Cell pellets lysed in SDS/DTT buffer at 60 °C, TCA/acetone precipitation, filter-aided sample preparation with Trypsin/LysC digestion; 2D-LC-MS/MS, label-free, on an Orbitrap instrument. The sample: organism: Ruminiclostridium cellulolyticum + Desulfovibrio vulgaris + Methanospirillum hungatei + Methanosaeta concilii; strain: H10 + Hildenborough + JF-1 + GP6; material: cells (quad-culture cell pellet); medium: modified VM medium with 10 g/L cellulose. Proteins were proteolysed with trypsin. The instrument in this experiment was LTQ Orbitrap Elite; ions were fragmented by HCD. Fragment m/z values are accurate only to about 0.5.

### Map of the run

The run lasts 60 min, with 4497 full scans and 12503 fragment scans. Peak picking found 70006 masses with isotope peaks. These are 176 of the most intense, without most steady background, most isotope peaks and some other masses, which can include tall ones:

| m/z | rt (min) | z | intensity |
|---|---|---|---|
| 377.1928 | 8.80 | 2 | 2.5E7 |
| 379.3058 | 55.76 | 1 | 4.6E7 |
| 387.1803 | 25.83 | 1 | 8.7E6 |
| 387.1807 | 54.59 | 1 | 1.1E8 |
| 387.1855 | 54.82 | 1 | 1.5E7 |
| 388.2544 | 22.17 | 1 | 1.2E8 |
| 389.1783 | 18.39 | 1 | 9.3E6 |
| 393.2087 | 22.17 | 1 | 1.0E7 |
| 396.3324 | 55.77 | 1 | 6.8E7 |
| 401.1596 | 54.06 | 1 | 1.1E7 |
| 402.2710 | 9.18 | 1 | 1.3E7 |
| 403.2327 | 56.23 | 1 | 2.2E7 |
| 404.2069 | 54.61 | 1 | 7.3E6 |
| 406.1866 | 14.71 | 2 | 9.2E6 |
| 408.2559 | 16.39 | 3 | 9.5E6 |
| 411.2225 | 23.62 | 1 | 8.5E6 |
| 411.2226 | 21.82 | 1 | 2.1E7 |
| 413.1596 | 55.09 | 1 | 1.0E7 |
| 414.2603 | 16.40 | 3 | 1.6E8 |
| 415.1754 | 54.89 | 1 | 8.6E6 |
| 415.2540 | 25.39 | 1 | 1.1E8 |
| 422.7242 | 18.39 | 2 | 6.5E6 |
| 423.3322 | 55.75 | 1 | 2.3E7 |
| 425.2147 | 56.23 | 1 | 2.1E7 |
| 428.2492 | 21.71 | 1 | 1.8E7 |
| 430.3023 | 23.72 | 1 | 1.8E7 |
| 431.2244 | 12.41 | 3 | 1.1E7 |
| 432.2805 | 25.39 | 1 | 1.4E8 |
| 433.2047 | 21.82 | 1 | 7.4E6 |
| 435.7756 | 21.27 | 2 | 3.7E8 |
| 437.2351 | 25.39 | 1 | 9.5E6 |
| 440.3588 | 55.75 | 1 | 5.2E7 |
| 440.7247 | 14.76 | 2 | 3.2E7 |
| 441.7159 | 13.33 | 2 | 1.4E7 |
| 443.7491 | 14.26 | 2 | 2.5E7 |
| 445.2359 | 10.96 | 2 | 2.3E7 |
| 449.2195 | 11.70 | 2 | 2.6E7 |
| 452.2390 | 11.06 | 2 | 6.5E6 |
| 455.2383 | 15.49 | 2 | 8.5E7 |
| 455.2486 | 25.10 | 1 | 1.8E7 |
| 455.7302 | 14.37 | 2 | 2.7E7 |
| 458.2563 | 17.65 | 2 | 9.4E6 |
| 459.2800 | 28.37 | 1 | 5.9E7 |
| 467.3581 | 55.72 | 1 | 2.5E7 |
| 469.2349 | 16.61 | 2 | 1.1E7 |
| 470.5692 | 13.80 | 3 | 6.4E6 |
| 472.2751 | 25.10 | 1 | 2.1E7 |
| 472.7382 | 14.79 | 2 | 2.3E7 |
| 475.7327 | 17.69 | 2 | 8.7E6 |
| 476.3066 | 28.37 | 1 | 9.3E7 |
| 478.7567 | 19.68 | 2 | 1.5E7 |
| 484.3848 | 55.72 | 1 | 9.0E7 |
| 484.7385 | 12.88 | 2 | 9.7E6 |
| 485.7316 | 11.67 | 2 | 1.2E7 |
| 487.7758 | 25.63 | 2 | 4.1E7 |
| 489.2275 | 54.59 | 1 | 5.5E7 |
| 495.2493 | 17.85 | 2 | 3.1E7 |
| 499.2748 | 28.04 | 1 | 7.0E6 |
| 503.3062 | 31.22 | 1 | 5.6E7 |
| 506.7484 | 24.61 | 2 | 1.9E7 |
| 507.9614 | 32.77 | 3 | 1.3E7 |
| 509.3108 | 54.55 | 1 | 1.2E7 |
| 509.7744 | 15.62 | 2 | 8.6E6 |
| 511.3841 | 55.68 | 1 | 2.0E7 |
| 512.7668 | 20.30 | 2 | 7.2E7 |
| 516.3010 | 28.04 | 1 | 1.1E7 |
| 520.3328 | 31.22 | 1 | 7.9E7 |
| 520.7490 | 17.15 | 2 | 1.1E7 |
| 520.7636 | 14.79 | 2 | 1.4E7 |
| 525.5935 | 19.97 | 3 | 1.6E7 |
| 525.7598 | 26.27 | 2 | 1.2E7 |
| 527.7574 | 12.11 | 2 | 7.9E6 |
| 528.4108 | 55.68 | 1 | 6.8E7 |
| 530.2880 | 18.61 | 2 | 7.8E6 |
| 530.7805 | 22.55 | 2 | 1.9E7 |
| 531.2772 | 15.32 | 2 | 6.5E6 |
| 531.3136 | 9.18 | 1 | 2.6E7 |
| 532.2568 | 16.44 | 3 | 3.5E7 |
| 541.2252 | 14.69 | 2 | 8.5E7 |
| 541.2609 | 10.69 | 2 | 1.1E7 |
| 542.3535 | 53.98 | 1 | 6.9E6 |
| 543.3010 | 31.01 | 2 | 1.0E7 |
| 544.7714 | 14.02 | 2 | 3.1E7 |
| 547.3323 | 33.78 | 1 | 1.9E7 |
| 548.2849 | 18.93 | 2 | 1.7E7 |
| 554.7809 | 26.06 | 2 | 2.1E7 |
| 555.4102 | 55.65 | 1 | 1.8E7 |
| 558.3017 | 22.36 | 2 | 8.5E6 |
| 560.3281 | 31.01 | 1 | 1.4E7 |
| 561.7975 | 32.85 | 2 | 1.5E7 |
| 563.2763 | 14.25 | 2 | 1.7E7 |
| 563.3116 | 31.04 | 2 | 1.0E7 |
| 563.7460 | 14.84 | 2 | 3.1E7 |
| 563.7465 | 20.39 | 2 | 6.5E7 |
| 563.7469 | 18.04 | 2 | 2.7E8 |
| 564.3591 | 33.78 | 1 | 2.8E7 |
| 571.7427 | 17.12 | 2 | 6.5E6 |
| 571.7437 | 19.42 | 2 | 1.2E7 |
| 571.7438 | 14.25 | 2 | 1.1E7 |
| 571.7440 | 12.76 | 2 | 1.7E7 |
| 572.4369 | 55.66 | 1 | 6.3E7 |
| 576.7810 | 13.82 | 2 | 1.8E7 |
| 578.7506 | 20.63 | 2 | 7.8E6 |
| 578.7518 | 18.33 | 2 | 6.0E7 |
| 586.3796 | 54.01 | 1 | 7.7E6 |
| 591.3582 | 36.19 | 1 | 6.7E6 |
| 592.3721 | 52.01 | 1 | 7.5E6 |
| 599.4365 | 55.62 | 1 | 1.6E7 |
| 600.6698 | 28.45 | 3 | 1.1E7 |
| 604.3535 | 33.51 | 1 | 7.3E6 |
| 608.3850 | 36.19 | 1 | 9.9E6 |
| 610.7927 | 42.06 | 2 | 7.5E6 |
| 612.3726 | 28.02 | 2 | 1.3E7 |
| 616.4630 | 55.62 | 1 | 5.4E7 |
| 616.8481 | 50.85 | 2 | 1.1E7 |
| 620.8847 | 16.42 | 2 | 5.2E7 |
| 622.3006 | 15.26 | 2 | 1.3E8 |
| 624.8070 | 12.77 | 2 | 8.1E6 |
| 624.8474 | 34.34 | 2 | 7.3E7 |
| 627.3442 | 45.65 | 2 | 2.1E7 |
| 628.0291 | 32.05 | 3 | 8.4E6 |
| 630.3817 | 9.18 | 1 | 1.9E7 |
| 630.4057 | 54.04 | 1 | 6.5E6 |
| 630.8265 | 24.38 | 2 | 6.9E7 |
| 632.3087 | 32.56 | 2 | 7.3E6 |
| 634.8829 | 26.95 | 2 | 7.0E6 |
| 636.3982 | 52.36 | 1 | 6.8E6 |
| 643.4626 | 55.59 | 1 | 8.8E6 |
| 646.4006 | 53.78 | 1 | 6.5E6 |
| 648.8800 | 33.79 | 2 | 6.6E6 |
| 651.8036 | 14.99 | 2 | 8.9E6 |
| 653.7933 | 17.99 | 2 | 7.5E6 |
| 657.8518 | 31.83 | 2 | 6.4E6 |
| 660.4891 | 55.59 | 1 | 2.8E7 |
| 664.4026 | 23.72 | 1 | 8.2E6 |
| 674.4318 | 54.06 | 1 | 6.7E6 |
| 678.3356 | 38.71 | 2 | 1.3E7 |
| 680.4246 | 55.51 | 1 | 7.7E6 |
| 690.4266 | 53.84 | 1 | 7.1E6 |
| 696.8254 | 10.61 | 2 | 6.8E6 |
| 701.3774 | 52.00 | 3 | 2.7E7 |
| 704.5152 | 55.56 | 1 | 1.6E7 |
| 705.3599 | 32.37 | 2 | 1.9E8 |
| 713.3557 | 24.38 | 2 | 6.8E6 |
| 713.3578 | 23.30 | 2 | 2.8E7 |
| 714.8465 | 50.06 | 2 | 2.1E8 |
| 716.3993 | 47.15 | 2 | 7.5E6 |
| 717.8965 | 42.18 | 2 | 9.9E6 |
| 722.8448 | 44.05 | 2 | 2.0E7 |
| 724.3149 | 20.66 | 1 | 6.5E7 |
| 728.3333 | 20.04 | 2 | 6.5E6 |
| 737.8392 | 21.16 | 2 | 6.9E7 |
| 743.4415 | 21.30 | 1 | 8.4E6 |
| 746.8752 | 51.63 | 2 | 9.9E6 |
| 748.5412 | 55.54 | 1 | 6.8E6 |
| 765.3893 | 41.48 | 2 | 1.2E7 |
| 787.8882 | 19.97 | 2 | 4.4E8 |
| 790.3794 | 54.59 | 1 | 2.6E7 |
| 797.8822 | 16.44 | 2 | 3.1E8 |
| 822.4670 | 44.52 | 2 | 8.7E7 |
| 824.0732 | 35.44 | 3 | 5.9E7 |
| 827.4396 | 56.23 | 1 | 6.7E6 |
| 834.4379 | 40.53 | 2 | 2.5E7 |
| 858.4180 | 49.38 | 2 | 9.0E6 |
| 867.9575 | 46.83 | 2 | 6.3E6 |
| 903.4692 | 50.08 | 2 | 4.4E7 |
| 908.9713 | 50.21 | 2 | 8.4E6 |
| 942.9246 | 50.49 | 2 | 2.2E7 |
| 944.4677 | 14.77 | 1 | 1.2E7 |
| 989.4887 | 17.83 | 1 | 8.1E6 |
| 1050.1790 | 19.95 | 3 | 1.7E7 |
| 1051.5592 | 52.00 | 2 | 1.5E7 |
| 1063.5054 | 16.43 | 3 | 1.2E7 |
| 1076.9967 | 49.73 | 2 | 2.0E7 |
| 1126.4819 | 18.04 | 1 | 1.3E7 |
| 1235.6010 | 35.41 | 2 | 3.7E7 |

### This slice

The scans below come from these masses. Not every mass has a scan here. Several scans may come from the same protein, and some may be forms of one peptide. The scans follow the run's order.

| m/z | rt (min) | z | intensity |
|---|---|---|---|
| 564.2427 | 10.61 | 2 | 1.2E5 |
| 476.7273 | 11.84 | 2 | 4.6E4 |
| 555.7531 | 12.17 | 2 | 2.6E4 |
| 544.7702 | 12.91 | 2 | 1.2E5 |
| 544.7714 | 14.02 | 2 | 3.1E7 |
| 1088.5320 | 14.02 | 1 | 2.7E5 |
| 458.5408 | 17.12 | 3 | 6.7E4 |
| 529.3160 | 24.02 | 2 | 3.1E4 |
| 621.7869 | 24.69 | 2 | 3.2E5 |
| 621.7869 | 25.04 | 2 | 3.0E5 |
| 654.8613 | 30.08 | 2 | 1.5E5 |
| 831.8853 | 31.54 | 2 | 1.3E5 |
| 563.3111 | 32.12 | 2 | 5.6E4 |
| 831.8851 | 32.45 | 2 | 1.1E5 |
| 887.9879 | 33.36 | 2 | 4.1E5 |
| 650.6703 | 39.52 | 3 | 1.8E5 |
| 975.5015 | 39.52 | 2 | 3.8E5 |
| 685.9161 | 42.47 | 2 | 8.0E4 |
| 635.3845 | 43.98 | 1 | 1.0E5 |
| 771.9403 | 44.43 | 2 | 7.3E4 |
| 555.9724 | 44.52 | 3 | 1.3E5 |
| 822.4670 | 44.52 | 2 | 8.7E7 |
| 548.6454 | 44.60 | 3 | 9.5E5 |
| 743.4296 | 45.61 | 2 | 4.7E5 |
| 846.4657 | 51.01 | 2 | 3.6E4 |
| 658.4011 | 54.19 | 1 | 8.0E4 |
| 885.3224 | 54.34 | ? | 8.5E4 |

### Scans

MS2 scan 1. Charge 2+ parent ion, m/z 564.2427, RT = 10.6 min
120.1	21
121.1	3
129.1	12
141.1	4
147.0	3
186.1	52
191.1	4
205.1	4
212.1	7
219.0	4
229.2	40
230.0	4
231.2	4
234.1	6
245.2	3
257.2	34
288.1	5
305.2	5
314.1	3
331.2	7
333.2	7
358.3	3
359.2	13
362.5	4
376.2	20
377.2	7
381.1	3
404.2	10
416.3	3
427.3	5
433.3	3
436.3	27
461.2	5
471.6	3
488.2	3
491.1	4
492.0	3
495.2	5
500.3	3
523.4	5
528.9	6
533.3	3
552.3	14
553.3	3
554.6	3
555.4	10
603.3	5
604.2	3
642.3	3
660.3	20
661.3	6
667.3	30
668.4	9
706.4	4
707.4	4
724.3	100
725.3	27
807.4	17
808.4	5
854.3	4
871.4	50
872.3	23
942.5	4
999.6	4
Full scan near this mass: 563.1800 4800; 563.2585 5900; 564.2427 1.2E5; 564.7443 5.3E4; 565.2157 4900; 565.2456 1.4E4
Candidates, best first:
1. AGGAFGN(deam)GNM(ox)SK [strong]
Annotated peaks: 724.3 y7+, 186.1 b3+, 871.4 y8+, 229.2 a4+, 257.2 b4+, 667.3 y6+, 725.3 y7+ isotope, 436.3 y8++, 872.3 y8+ isotope, 120.1 F immonium, 376.2 a5+, 552.3 y5+, 129.1 b2+, 404.2 b5+, 555.4 precursor-H2O++, 668.4 y6+ isotope, 528.9 y11++, 234.1 y2+, 495.2 y4+, 461.2 b6+, 942.5 y9+, 706.4 y7-H2O+, 854.3 y8-NH3+, 999.6 y10+, 553.3 y5+ isotope, 500.3 y10++, 147.0 y1+, 381.1 y3+

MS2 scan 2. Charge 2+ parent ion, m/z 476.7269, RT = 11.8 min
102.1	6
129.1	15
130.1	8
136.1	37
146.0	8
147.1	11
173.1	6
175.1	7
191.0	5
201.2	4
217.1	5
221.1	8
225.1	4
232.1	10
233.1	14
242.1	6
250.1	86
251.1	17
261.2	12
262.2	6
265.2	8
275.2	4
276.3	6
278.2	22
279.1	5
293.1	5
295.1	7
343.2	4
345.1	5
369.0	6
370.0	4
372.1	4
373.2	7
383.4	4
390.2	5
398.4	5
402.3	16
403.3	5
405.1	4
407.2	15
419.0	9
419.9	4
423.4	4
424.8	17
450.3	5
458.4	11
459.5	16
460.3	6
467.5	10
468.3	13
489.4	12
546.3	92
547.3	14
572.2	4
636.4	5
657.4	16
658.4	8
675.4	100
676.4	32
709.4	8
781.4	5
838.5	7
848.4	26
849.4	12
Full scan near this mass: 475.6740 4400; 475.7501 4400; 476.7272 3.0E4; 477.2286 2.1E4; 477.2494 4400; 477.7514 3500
Candidates, best first:
1. NYEGSGIGR [very strong]
Annotated peaks: 675.4 y7+, 546.3 y6+, 250.1 a2+, 136.1 Y immonium, 676.4 y7+ isotope, 278.2 b2+, 402.3 y4+, 657.4 y7-H2O+, 407.2 b3+, 547.3 y6+ isotope, 489.4 y5+, 261.2 b2-NH3+, 232.1 y2+, 175.1 y1+, 838.5 y8+, 345.1 y3+, 403.3 y4+ isotope, 390.2 b3-NH3+

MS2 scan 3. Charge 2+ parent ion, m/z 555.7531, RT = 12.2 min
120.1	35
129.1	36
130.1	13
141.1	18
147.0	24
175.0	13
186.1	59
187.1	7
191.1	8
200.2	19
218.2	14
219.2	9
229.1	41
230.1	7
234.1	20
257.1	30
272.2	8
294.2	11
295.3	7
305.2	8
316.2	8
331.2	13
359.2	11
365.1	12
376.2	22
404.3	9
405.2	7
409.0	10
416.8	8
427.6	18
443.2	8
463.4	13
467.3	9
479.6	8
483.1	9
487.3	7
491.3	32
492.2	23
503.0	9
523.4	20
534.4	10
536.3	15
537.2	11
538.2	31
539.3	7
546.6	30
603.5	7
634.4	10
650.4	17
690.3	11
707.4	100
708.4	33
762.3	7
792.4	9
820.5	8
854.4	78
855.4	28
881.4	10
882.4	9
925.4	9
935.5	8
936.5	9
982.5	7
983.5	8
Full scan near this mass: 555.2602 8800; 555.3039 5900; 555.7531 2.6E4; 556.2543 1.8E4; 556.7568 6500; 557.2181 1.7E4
Compared with scan 1, the neutral mass is about 16.98 Da lighter. Recurring here: scan 1's b2+, b3+, b4+, b5+, y1+ and y2+. Shifted by that mass: that scan's y6+ to 650.4, y7+ to 707.4, y8+ to 854.4, y9+ to 925.4, y10+ to 982.5.
Candidates, best first:
1. AGGAFGNGNMSK [very strong]
Annotated peaks: 707.4 y7+, 854.4 y8+, 186.1 b3+, 129.1 b2+, 120.1 F immonium, 708.4 y7+ isotope, 257.1 b4+, 546.6 precursor-H2O++, 855.4 y8+ isotope, 147.0 y1+, 376.2 a5+, 234.1 y2+, 650.4 y6+, 536.3 y5+, 463.4 y9++, 365.1 y3+, 690.3 y7-NH3+, 925.4 y9+, 404.3 b5+, 936.5 a11+, 443.2 b6-H2O+, 982.5 y10+

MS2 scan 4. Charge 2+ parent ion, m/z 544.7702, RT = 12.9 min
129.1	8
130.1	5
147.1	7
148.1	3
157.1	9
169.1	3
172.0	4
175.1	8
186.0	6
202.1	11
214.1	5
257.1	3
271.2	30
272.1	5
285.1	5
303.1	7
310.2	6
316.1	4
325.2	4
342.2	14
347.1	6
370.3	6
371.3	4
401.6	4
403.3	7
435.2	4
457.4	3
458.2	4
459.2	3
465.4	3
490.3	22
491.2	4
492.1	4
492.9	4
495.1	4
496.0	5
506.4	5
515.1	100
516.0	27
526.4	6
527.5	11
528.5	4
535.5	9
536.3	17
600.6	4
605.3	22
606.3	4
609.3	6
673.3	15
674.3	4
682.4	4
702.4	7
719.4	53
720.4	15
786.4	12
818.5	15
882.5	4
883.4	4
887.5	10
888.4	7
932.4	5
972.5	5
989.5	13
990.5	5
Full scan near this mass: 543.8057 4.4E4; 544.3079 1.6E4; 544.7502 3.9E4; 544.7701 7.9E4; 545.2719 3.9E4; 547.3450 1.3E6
Candidates, best first:
1. VGNVNDSLDR [very strong]
Annotated peaks: 719.4 y6+, 271.2 b3+, 490.3 y4+, 605.3 y5+, 720.4 y6+ isotope, 818.5 y7+, 342.2 a4+, 989.5 y9+, 157.1 b2+, 175.1 y1+, 129.1 a2+, 403.3 y3+, 702.4 y6-NH3+, 370.3 b4+, 932.4 y8+, 972.5 y9-NH3+, 990.5 y9+ isotope, 491.2 y4+ isotope, 606.3 y5+ isotope

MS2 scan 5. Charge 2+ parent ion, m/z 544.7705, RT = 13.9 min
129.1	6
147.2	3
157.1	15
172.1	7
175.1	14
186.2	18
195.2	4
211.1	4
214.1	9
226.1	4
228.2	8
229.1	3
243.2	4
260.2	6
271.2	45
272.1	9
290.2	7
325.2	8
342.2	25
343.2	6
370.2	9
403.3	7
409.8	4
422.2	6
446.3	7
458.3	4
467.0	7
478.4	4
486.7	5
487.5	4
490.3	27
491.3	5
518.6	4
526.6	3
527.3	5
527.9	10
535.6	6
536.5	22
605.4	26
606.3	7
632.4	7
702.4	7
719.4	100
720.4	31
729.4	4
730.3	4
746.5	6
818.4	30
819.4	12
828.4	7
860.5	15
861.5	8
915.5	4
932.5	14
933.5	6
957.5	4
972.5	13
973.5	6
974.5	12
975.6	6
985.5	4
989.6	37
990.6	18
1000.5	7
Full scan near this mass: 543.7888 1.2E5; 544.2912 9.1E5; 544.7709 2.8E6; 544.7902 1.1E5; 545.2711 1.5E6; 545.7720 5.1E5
The same precursor as scan 4. Recurring here: scan 4's y1+, y3+, y4+, y5+, y6+, y7+, y8+ and y9+.
Candidates, best first:
1. VGNVNDSLDR [very strong]
Annotated peaks: 719.4 y6+, 271.2 b3+, 989.6 y9+, 720.4 y6+ isotope, 818.4 y7+, 490.3 y4+, 605.4 y5+, 342.2 a4+, 990.6 y9+ isotope, 157.1 b2+, 932.5 y8+, 175.1 y1+, 972.5 y9-NH3+, 819.4 y7+ isotope, 370.2 b4+, 403.3 y3+, 606.3 y5+ isotope, 290.2 y2+, 702.4 y6-NH3+, 973.5 y9-NH3+ isotope, 129.1 a2+, 933.5 y8+ isotope, 491.3 y4+ isotope, 243.2 a3+, 915.5 y8-NH3+, 409.8 y7++

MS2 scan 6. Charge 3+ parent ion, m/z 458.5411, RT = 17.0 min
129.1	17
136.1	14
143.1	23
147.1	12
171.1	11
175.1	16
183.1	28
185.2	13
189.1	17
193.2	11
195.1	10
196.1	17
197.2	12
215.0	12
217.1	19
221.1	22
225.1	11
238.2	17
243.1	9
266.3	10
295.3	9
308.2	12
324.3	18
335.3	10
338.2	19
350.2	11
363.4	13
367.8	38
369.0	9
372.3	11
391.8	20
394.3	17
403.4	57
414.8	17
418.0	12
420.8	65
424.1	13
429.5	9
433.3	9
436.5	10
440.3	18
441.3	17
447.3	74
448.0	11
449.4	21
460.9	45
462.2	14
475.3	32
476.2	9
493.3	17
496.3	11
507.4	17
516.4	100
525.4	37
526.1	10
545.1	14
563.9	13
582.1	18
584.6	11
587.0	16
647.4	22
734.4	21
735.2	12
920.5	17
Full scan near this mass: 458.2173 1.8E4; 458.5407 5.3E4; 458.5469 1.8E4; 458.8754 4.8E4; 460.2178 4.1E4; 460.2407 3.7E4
Candidates, best first:
1. NPIEDASGDHYR [very strong]
Annotated peaks: 516.4 y9-H2O++, 420.8 y11+++, 403.4 y7++, 460.9 y8++, 367.8 y6++, 525.4 y9++, 475.3 y3+, 647.4 y5+, 734.4 y6+, 338.2 y2+, 582.1 y10++, 920.5 y8+, 175.1 y1+, 136.1 Y immonium, 735.2 y6+ isotope, 195.1 b2-NH3+, 476.2 y3+ isotope

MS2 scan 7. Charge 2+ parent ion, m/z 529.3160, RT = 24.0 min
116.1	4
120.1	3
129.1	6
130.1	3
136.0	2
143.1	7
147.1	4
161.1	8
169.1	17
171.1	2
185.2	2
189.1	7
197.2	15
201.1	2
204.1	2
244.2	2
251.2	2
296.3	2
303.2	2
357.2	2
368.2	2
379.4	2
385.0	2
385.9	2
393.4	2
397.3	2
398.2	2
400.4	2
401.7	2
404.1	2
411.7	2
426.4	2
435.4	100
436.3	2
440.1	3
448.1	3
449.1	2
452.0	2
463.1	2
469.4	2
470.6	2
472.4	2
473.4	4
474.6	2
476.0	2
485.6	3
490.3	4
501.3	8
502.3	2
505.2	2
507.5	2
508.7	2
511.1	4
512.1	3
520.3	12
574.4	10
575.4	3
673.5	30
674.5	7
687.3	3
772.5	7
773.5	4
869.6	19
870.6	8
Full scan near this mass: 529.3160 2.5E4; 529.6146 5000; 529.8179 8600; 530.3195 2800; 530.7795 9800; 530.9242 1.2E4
Candidates, best first:
1. STPVVTGLGVK [very strong]
Annotated peaks: 435.4 y9++, 673.5 y7+, 869.6 y9+, 520.3 precursor-H2O++, 574.4 y6+, 870.6 y9+ isotope, 161.1 a2+, 674.5 y7+ isotope, 189.1 b2+, 772.5 y8+, 129.1 y1-H2O+, 473.4 y5+, 773.5 y8+ isotope, 147.1 y1+, 575.4 y6+ isotope

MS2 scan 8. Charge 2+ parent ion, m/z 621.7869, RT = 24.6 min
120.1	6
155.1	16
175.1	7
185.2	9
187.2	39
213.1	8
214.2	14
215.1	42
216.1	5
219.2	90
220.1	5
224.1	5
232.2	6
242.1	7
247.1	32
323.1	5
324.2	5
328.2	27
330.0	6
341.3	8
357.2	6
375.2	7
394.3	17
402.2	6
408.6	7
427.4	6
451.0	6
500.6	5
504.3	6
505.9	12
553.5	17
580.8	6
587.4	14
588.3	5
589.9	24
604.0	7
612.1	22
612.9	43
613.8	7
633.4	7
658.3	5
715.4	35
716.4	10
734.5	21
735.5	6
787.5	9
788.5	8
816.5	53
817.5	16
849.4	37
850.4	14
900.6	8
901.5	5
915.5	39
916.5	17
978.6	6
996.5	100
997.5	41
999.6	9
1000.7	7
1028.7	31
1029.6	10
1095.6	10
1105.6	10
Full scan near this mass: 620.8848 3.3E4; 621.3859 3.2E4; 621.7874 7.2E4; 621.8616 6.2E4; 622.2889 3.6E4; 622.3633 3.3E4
Candidates, best first:
1. M(ox)VFDTEESIR [very strong]
Annotated peaks: 996.5 y8+, 219.2 a2+, 612.9 precursor-H2O++, 997.5 y8+ isotope, 849.4 y7+, 247.1 b2+, 734.5 y6+, 394.3 b3+, 850.4 y7+ isotope, 1095.6 y9+, 175.1 y1+, 633.4 y5+, 375.2 y3+, 735.5 y6+ isotope, 357.2 y3-H2O+, 504.3 y4+, 978.6 y8-H2O+

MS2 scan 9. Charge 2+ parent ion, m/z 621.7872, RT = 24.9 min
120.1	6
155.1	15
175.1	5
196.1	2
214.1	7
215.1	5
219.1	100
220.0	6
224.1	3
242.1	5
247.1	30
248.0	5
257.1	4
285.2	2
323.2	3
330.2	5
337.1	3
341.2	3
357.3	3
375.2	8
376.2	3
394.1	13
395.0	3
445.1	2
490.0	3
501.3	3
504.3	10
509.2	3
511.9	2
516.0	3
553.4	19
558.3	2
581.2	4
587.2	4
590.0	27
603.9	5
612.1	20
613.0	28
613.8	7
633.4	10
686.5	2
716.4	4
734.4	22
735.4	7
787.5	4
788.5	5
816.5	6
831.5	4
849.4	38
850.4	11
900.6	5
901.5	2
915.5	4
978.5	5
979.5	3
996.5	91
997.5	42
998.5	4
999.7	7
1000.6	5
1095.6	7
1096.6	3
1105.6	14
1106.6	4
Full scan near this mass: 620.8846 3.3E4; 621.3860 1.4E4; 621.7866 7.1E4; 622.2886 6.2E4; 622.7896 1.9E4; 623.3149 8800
The same precursor as scan 8 and at about the same time. Shared peaks include scan 8's y1+, y3+, y4+, y5+, y6+, y7+, y8+ and y9+.
Candidates, best first:
1. M(ox)VFDTEESIR [very strong]
Annotated peaks: 219.1 a2+, 996.5 y8+, 997.5 y8+ isotope, 849.4 y7+, 247.1 b2+, 613.0 precursor-H2O++, 734.4 y6+, 394.1 b3+, 504.3 y4+, 633.4 y5+, 375.2 y3+, 1095.6 y9+, 735.4 y6+ isotope, 978.5 y8-H2O+, 175.1 y1+, 716.4 y6-H2O+, 357.3 y3-H2O+, 509.2 b4+, 1096.6 y9+ isotope, 395.0 b3+ isotope

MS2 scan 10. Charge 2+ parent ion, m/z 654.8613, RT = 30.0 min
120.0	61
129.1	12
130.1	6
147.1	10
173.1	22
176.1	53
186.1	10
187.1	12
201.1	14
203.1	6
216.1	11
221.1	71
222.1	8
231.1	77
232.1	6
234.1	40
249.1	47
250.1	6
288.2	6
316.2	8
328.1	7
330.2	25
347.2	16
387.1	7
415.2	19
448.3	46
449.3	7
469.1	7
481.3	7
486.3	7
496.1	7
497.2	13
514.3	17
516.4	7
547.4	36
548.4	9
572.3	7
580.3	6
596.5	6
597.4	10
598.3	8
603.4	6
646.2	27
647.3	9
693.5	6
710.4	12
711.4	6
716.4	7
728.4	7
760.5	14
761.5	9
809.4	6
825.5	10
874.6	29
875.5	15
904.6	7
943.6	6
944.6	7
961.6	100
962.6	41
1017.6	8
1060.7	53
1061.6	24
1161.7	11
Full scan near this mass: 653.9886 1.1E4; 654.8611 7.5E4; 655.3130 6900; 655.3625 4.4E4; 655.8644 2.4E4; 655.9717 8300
Candidates, best first:
1. FTVSNNVVTISK [very strong]
Annotated peaks: 961.6 y9+, 231.1 b2-H2O+, 221.1 a2+, 1060.7 y10+, 249.1 b2+, 448.3 y4+, 234.1 y2+, 547.4 y5+, 874.6 y8+, 330.2 b3-H2O+ or y3-NH3+, 1061.6 y10+ isotope, 347.2 y3+, 875.5 y8+ isotope, 760.5 y7+, 129.1 y1-H2O+, 216.1 y2-H2O+, 1161.7 y11+, 147.1 y1+, 761.5 y7+ isotope, 548.4 y5+ isotope, 449.3 y4+ isotope, 481.3 y9++, 943.6 y9-H2O+

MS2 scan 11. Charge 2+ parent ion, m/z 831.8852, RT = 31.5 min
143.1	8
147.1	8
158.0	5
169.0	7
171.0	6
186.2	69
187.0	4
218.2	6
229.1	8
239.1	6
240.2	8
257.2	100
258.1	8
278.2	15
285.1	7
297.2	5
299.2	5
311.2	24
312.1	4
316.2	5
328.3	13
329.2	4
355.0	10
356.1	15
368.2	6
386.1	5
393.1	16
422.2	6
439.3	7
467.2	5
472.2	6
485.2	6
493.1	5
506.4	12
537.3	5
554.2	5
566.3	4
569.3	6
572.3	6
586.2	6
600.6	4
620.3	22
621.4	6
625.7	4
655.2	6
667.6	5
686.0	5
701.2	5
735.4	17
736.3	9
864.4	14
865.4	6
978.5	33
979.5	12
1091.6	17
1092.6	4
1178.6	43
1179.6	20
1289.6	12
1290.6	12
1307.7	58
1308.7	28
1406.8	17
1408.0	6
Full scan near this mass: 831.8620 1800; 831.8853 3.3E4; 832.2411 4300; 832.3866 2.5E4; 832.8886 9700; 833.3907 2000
Candidates, best first:
1. ANAVESLNQ(deam)DNLDMK [moderate]
2. ANAVESLNQDN(deam)LDMK [very weak]
The fragments leave the site open.
Annotated peaks under the best match: 257.2 b3+, 186.2 b2+, 1307.7 y11+, 1178.6 y10+, 978.5 y8+, 1308.7 y11+ isotope, 620.3 y5+, 1179.6 y10+ isotope, 1406.8 y12+, 1091.6 y9+, 735.4 y6+, 393.1 y3+, 278.2 y2+, 356.1 b4+, 864.4 y7+, 328.3 a4+, 506.4 y4+, 979.5 y8+ isotope, 1290.6 y11-NH3+, 1289.6 y11-H2O+, 736.3 y6+ isotope, 229.1 a3+, 147.1 y1+, 240.2 b3-NH3+, 169.0 b2-NH3+, 865.4 y7+ isotope, 621.4 y5+ isotope, 239.1 b3-H2O+, 485.2 b5+, 1408.0 y12+ isotope, 572.3 b6+, 467.2 b5-H2O+, 554.2 b6-H2O+, 1092.6 y9+ isotope

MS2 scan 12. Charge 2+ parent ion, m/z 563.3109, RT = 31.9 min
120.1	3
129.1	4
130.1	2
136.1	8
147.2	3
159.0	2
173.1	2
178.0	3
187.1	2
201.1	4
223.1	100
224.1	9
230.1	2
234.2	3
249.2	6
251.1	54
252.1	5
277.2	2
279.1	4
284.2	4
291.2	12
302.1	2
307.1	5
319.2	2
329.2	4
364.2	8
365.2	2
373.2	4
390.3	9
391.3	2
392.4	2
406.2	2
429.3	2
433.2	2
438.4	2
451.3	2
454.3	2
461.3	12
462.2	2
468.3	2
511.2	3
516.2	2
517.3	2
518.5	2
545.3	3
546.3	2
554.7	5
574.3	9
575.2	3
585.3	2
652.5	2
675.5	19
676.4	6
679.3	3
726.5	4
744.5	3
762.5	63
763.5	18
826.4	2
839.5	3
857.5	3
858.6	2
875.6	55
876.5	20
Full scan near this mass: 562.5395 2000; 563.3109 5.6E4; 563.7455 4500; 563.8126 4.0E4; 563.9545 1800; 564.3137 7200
Candidates, best first:
1. SYLSTLAVGSK [very strong]
Annotated peaks: 223.1 a2+, 762.5 y8+, 875.6 y9+, 251.1 b2+, 876.5 y9+ isotope, 675.5 y7+, 763.5 y8+ isotope, 291.2 y3+, 461.3 y5+, 390.3 y4+, 574.3 y6+, 136.1 Y immonium, 364.2 b3+, 676.4 y7+ isotope, 129.1 y1-H2O+, 857.5 y9-H2O+, 575.2 y6+ isotope, 744.5 y8-H2O+, 234.2 y2+, 147.2 y1+, 391.3 y4+ isotope, 451.3 b4+, 365.2 b3+ isotope, 462.2 y5+ isotope

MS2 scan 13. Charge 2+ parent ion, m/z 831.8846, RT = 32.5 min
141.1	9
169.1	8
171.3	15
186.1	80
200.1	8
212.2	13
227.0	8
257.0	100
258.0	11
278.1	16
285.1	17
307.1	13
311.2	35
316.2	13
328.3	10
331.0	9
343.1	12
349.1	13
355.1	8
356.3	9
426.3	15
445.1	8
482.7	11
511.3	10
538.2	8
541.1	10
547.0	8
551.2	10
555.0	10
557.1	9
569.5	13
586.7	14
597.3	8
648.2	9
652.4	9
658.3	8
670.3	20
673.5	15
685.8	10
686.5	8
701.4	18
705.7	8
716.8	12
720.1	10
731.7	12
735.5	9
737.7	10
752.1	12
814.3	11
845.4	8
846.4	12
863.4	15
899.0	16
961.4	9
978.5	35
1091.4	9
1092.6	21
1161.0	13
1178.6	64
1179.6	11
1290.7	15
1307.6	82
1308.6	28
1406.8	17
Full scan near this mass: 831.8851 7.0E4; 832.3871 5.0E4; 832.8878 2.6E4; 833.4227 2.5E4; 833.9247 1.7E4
Candidates, best first:
1. ANAVESLN(deam)QDNLDMK [strong]
Annotated peaks: 257.0 b3+, 1307.6 y11+, 186.1 b2+, 1178.6 y10+, 978.5 y8+, 1308.6 y11+ isotope, 1406.8 y12+, 278.1 y2+, 863.4 y7+, 846.4 y7-NH3+, 1179.6 y10+ isotope, 328.3 a4+, 735.5 y6+, 961.4 y8-NH3+, 356.3 b4+, 1091.4 y9+, 169.1 b2-NH3+, 845.4 y7-H2O+

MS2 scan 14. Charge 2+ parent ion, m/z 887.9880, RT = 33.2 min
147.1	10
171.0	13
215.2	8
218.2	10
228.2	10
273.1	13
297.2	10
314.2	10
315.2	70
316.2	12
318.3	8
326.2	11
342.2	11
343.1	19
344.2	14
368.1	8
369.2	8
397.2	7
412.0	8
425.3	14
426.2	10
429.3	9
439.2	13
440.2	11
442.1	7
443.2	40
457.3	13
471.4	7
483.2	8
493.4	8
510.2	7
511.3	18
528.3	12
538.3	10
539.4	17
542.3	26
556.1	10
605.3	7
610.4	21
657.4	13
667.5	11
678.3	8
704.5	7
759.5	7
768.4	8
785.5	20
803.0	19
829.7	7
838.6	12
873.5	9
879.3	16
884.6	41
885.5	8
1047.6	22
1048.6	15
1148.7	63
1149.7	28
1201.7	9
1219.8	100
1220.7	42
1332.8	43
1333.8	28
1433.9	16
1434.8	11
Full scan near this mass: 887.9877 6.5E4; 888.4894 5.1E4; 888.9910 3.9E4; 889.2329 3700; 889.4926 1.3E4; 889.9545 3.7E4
Candidates, best first: unassigned

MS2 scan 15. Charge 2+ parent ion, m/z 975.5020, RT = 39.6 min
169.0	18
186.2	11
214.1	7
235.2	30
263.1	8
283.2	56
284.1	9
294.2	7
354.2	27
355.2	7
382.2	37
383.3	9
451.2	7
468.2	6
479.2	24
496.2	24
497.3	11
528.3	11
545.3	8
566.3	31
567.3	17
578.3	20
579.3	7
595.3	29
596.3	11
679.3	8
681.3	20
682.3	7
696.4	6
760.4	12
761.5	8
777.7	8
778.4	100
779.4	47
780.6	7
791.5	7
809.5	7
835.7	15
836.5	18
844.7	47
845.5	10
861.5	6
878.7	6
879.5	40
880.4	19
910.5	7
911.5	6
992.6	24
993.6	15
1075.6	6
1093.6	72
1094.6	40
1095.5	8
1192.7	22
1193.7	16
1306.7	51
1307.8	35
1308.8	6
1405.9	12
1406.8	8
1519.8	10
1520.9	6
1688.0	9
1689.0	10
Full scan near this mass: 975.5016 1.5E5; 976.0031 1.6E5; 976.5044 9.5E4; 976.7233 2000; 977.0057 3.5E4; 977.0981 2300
Candidates, best first:
1. YVPANVNVTLTPN(deam)GNTFK [moderate]
2. YVPANVNVTLTPNGN(deam)TFK [very weak]
The fragments leave the site open.
Annotated peaks under the best match: 778.4 y7+, 1093.6 y10+, 1306.7 y12+, 844.7 y16++, 779.4 y7+ isotope, 879.5 y8+, 1094.6 y10+ isotope, 1307.8 y12+ isotope, 566.3 y5+, 235.2 a2+, 992.6 y9+, 1192.7 y11+, 681.3 y6+, 880.4 y8+ isotope, 1193.7 y11+ isotope, 835.7 y16-H2O++, 993.6 y9+ isotope, 760.4 y7-H2O+ or y14++, 1405.9 y13+, 528.3 b5-NH3+, 1519.8 y14+, 1689.0 y16+ isotope, 1688.0 y16+, 1406.8 y13+ isotope, 263.1 b2+, 545.3 b5+, 294.2 y2+, 682.3 y6+ isotope, 861.5 y8-H2O+, 1520.9 y14+ isotope, 1075.6 y10-H2O+

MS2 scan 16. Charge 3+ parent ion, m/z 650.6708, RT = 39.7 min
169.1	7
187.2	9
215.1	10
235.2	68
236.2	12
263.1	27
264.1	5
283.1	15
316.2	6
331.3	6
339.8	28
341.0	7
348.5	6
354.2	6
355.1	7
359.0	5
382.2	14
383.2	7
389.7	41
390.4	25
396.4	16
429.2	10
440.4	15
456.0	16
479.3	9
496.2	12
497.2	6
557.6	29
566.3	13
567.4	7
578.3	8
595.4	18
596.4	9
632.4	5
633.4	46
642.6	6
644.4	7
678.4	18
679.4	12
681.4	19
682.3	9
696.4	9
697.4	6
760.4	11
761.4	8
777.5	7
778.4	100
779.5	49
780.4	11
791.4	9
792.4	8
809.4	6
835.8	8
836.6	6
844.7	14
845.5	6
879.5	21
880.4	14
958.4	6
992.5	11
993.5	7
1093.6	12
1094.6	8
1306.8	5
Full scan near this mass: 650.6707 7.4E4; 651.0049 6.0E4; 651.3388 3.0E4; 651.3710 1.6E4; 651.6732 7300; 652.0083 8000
Candidates, best first:
1. YVPANVNVTLTPN(deam)GNTFK [strong]
2. YVPANVNVTLTPNGN(deam)TFK [very weak]
The fragments leave the site open.
Annotated peaks under the best match: 778.4 y7+, 235.2 a2+, 779.5 y7+ isotope, 389.7 y7++, 263.1 b2+, 879.5 y8+, 681.4 y6+, 440.4 y8++, 880.4 y8+ isotope, 844.7 y16++, 566.3 y5+, 1093.6 y10+, 992.5 y9+, 760.4 y14++ or y7-H2O+, 682.3 y6+ isotope, 1094.6 y10+ isotope, 993.5 y9+ isotope, 567.4 y5+ isotope, 644.4 b6+, 958.4 b9+, 1306.8 y12+

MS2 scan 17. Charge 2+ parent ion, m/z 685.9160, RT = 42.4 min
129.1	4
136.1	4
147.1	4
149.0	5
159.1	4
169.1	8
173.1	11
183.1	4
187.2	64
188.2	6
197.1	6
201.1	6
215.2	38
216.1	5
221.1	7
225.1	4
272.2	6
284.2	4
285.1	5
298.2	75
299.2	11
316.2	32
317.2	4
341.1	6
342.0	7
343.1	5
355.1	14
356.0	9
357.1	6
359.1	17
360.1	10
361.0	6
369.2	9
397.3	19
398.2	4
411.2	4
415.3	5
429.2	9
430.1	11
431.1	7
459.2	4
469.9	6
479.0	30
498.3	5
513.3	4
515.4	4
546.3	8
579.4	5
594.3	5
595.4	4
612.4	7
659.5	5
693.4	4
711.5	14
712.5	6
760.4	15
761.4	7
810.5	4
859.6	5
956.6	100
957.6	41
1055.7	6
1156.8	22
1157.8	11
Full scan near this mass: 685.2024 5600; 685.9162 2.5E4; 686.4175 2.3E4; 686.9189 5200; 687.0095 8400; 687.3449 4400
Candidates, best first:
1. TITVPVTLSNVVK [very strong]
Annotated peaks: 956.6 y9+, 298.2 b3-H2O+, 187.2 a2+, 957.6 y9+ isotope, 215.2 b2+, 316.2 b3+, 479.0 y9++, 1156.8 y11+, 397.3 b4-H2O+, 760.4 y7+, 430.1 y8++, 1157.8 y11+ isotope, 546.3 y5+, 761.4 y7+ isotope, 1055.7 y10+, 712.5 b7+, 197.1 b2-H2O+, 659.5 y6+, 859.6 y8+, 415.3 b4+, 129.1 y1-H2O+, 459.2 y4+, 147.1 y1+

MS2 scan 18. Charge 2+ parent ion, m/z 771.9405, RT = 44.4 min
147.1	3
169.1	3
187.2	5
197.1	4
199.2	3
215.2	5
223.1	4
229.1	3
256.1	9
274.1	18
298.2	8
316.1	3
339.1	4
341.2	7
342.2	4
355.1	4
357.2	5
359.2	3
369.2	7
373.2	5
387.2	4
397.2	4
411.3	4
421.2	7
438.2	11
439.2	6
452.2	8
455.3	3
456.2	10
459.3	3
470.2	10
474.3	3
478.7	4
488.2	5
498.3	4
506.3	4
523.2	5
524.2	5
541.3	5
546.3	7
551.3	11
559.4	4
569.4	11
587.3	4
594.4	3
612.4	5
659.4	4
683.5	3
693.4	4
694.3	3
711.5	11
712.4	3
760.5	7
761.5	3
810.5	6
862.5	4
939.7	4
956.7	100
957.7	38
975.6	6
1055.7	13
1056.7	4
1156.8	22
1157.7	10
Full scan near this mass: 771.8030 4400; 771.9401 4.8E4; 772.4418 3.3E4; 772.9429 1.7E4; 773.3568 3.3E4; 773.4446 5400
Relative to scan 17, the neutral mass is about 172.05 Da heavier. Recurring here: scan 17's y1+, y4+, y5+, y6+, y7+, y9+, y10+ and y11+. Shifted by that mass: scan 17's b2+ to 387.2 (b4+ here), b3+ to 488.2 (b5+ here), b4+ to 587.3 (b6+ here).
Candidates, best first:
1. GDTITVPVTLSNVVK [very strong]
Annotated peaks: 956.7 y9+, 957.7 y9+ isotope, 1156.8 y11+, 274.1 b3+, 1055.7 y10+, 569.4 b6-H2O+, 470.2 b5-H2O+, 1157.7 y11+ isotope, 256.1 b3-H2O+, 760.5 y7+, 546.3 y5+, 369.2 b4-H2O+, 488.2 b5+, 559.4 a6+, 587.3 b6+, 659.4 y6+, 387.2 b4+, 459.3 y4+, 761.5 y7+ isotope, 147.1 y1+, 359.2 a4+

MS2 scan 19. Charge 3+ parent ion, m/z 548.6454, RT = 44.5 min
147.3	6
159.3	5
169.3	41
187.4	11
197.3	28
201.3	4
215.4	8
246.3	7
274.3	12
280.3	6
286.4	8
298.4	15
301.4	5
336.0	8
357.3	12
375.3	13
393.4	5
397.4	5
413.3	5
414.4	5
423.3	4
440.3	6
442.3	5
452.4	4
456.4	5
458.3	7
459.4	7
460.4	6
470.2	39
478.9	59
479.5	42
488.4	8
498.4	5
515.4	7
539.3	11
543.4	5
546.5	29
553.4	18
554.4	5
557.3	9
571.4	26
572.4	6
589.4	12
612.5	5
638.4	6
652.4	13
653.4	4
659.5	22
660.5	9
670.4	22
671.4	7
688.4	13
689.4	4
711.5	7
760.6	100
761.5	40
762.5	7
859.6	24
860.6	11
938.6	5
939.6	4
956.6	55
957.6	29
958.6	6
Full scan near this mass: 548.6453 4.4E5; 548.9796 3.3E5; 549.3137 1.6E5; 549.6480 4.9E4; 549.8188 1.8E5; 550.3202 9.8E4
Against scan 18, the neutral mass is about 101.05 Da heavier. The peaks in common include that scan's y1+, y5+, y6+, y7+ and y9+. Shifted by that mass: that scan's b3+ to 375.3 (b4+ here), b4+ to 488.4 (b5+ here), b5+ to 589.4 (b6+ here), b6+ to 688.4 (b7+ here).
Candidates, best first:
1. TGDTITVPVTLSNVVK [very strong]
Annotated peaks: 760.6 y7+, 478.9 y9++, 956.6 y9+, 761.5 y7+ isotope, 546.5 y5+, 957.6 y9+ isotope, 571.4 b6-H2O+, 859.6 y8+, 670.4 b7-H2O+, 659.5 y6+, 375.3 b4+, 688.4 b7+, 357.3 b4-H2O+, 589.4 b6+, 860.6 y8+ isotope, 488.4 b5+, 671.4 b7-H2O+ isotope, 246.3 y2+, 572.4 b6-H2O+ isotope, 147.3 y1+, 393.4 b8++, 938.6 y9-H2O+, 159.3 b2+, 442.3 y4-NH3+, 689.4 b7+ isotope

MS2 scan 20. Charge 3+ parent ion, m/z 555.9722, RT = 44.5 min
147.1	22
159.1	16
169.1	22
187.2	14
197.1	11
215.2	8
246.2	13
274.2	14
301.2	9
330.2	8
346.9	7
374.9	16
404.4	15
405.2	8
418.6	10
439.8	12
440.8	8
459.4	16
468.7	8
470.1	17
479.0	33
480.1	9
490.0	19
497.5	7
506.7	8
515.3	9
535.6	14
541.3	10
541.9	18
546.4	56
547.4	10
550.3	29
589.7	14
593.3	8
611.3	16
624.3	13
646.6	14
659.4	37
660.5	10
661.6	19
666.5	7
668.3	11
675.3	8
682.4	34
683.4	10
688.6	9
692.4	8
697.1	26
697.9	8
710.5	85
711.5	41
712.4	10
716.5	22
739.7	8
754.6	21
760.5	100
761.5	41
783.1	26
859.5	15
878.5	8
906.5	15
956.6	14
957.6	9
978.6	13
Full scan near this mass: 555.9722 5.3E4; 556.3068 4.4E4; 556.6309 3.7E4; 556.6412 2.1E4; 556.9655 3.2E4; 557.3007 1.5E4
Candidates, best first: unassigned

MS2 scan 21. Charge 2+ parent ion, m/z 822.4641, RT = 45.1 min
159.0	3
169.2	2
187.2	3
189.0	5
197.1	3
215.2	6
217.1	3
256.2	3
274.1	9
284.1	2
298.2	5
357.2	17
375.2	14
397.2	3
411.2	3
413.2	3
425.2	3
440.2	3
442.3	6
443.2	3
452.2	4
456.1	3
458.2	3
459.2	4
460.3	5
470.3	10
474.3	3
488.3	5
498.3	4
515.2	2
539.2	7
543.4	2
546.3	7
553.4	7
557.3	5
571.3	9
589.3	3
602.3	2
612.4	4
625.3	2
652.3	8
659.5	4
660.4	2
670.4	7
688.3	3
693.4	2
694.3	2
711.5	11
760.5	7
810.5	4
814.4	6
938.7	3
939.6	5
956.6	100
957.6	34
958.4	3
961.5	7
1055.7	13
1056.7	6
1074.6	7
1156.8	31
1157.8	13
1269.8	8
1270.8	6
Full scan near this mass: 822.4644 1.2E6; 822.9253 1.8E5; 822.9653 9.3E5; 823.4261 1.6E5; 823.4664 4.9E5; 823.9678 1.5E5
Same neutral mass as scan 19, at another charge. Recurring here: that scan's b4+, b5+, b6+, b7+, y5+, y6+, y7+ and y9+.
Candidates, best first:
1. TGDTITVPVTLSNVVK [very strong]
Annotated peaks: 956.6 y9+, 957.6 y9+ isotope, 1156.8 y11+, 357.2 b4-H2O+, 375.2 b4+, 1157.8 y11+ isotope, 1055.7 y10+, 470.3 b5-H2O+, 571.3 b6-H2O+, 274.1 b3+, 1269.8 y12+, 670.4 b7-H2O+, 546.3 y5+, 760.5 y7+, 1270.8 y12+ isotope, 1056.7 y10+ isotope, 442.3 y4-NH3+, 939.6 y9-NH3+, 460.3 a5+, 488.3 b5+, 459.2 y4+, 659.5 y6+, 159.0 b2+, 938.7 y9-H2O+, 688.3 b7+, 589.3 b6+, 256.2 b3-H2O+

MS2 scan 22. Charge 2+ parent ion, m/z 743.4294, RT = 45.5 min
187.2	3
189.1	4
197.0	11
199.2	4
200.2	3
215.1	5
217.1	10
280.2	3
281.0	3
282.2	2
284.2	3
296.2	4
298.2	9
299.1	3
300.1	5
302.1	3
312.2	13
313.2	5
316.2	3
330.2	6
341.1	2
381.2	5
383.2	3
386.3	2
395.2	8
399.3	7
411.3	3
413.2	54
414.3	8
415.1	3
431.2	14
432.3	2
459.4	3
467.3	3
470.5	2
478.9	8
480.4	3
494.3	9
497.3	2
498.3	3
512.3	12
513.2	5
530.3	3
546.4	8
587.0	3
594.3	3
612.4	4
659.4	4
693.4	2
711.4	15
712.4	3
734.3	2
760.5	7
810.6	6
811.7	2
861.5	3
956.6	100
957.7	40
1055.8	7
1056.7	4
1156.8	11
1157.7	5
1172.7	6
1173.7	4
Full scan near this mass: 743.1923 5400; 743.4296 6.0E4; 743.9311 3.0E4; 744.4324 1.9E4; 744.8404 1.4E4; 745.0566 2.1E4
Relative to scan 18, this peptide measures about 57.02 Da lighter. Recurring here: scan 18's y4+, y5+, y6+, y7+, y9+, y10+ and y11+. Shifted by that mass: that scan's b3+ to 217.1 (b2+ here), b4+ to 330.2 (b3+ here), b5+ to 431.2 (b4+ here), b6+ to 530.3 (b5+ here).
Candidates, best first:
1. DTITVPVTLSNVVK [very strong]
Annotated peaks: 956.6 y9+, 413.2 b4-H2O+, 957.7 y9+ isotope, 431.2 b4+, 312.2 b3-H2O+, 512.3 b5-H2O+, 1156.8 y11+, 217.1 b2+, 414.3 b4-H2O+ isotope, 478.9 y9++, 546.4 y5+, 760.5 y7+, 1055.8 y10+, 330.2 b3+, 1157.7 y11+ isotope, 513.2 b5-H2O+ isotope, 199.2 b2-H2O+, 189.1 a2+, 659.4 y6+, 1056.7 y10+ isotope, 302.1 a3+, 530.3 b5+, 459.4 y4+, 432.3 b4+ isotope

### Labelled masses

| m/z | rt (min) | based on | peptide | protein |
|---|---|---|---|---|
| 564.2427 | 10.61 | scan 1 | AGGAFGN(deam)GNM(ox)SK | Cellulosome anchoring protein cohesin region (B8I7V0) |
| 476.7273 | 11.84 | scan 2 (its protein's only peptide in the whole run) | NYEGSGIGR | N-acetyltransferase domain-containing protein (B8I7N2) (rests on one peptide) |
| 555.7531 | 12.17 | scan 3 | AGGAFGNGNMSK | Cellulosome anchoring protein cohesin region (B8I7V0) |
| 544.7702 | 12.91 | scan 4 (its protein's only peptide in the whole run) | VGNVNDSLDR | Phage shock protein A, PspA (B8I3T6) (rests on one peptide) |
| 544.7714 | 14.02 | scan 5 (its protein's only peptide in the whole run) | VGNVNDSLDR | Phage shock protein A, PspA (B8I3T6) (rests on one peptide) |
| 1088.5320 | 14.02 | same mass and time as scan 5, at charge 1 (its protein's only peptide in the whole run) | VGNVNDSLDR | Phage shock protein A, PspA (B8I3T6) (rests on one peptide) |
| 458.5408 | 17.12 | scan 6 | NPIEDASGDHYR | Aldo/keto reductase (B8I666) |
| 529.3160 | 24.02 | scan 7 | STPVVTGLGVK | Cellulosome anchoring protein cohesin region (B8I7V0) |
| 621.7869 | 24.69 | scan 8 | M(ox)VFDTEESIR | Aldo/keto reductase (B8I666) |
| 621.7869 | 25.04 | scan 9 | M(ox)VFDTEESIR | Aldo/keto reductase (B8I666) |
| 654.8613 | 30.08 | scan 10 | FTVSNNVVTISK | Cellulosome anchoring protein cohesin region (B8I7V0) |
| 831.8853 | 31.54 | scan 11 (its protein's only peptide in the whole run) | ANAVESLNQ(deam)DNLDMK (site uncertain) | Phage shock protein A, PspA (B8I3T6) (rests on one peptide) |
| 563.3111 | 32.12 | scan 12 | SYLSTLAVGSK | Cellulosome anchoring protein cohesin region (B8I7V0) |
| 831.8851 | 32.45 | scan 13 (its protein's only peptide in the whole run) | ANAVESLN(deam)QDNLDMK | Phage shock protein A, PspA (B8I3T6) (rests on one peptide) |
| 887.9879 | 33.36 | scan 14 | not assigned | - |
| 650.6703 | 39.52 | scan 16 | YVPANVNVTLTPN(deam)GNTFK (site uncertain) | Cellulosome anchoring protein cohesin region (B8I7V0) |
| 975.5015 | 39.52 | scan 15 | YVPANVNVTLTPN(deam)GNTFK (site uncertain) | Cellulosome anchoring protein cohesin region (B8I7V0) |
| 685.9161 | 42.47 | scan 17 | TITVPVTLSNVVK | Cellulosome anchoring protein cohesin region (B8I7V0) |
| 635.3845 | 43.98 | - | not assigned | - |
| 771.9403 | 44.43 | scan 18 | GDTITVPVTLSNVVK | Cellulosome anchoring protein cohesin region (B8I7V0) |
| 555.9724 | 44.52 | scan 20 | not assigned | - |
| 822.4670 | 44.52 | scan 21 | TGDTITVPVTLSNVVK | Cellulosome anchoring protein cohesin region (B8I7V0) |
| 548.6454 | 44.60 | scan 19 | TGDTITVPVTLSNVVK | Cellulosome anchoring protein cohesin region (B8I7V0) |
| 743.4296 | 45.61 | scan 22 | DTITVPVTLSNVVK | Cellulosome anchoring protein cohesin region (B8I7V0) |
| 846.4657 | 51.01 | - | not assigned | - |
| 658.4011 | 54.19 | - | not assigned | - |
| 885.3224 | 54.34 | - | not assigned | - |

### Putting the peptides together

- Scans 1, 3, 7, 10, 12, 15, 16, 17, 18, 19, 21 and 22: 9 peptides of Cellulosome anchoring protein cohesin region (Ccel_0728, B8I7V0). These scans cover residues 1329-1346, 1357-1379, 1400-1410, 1418-1433 and 1521-1532 of its 1546 residues.
- Scans 4, 5, 11 and 13: 2 peptides of Phage shock protein A, PspA (Ccel_0025, B8I3T6). These scans cover residues 168-177 and 189-203 of its 243 residues.
- Scans 6, 8 and 9: 2 peptides of Aldo/keto reductase (Ccel_2503, B8I666). These scans cover residues 32-41 and 86-97 of its 374 residues.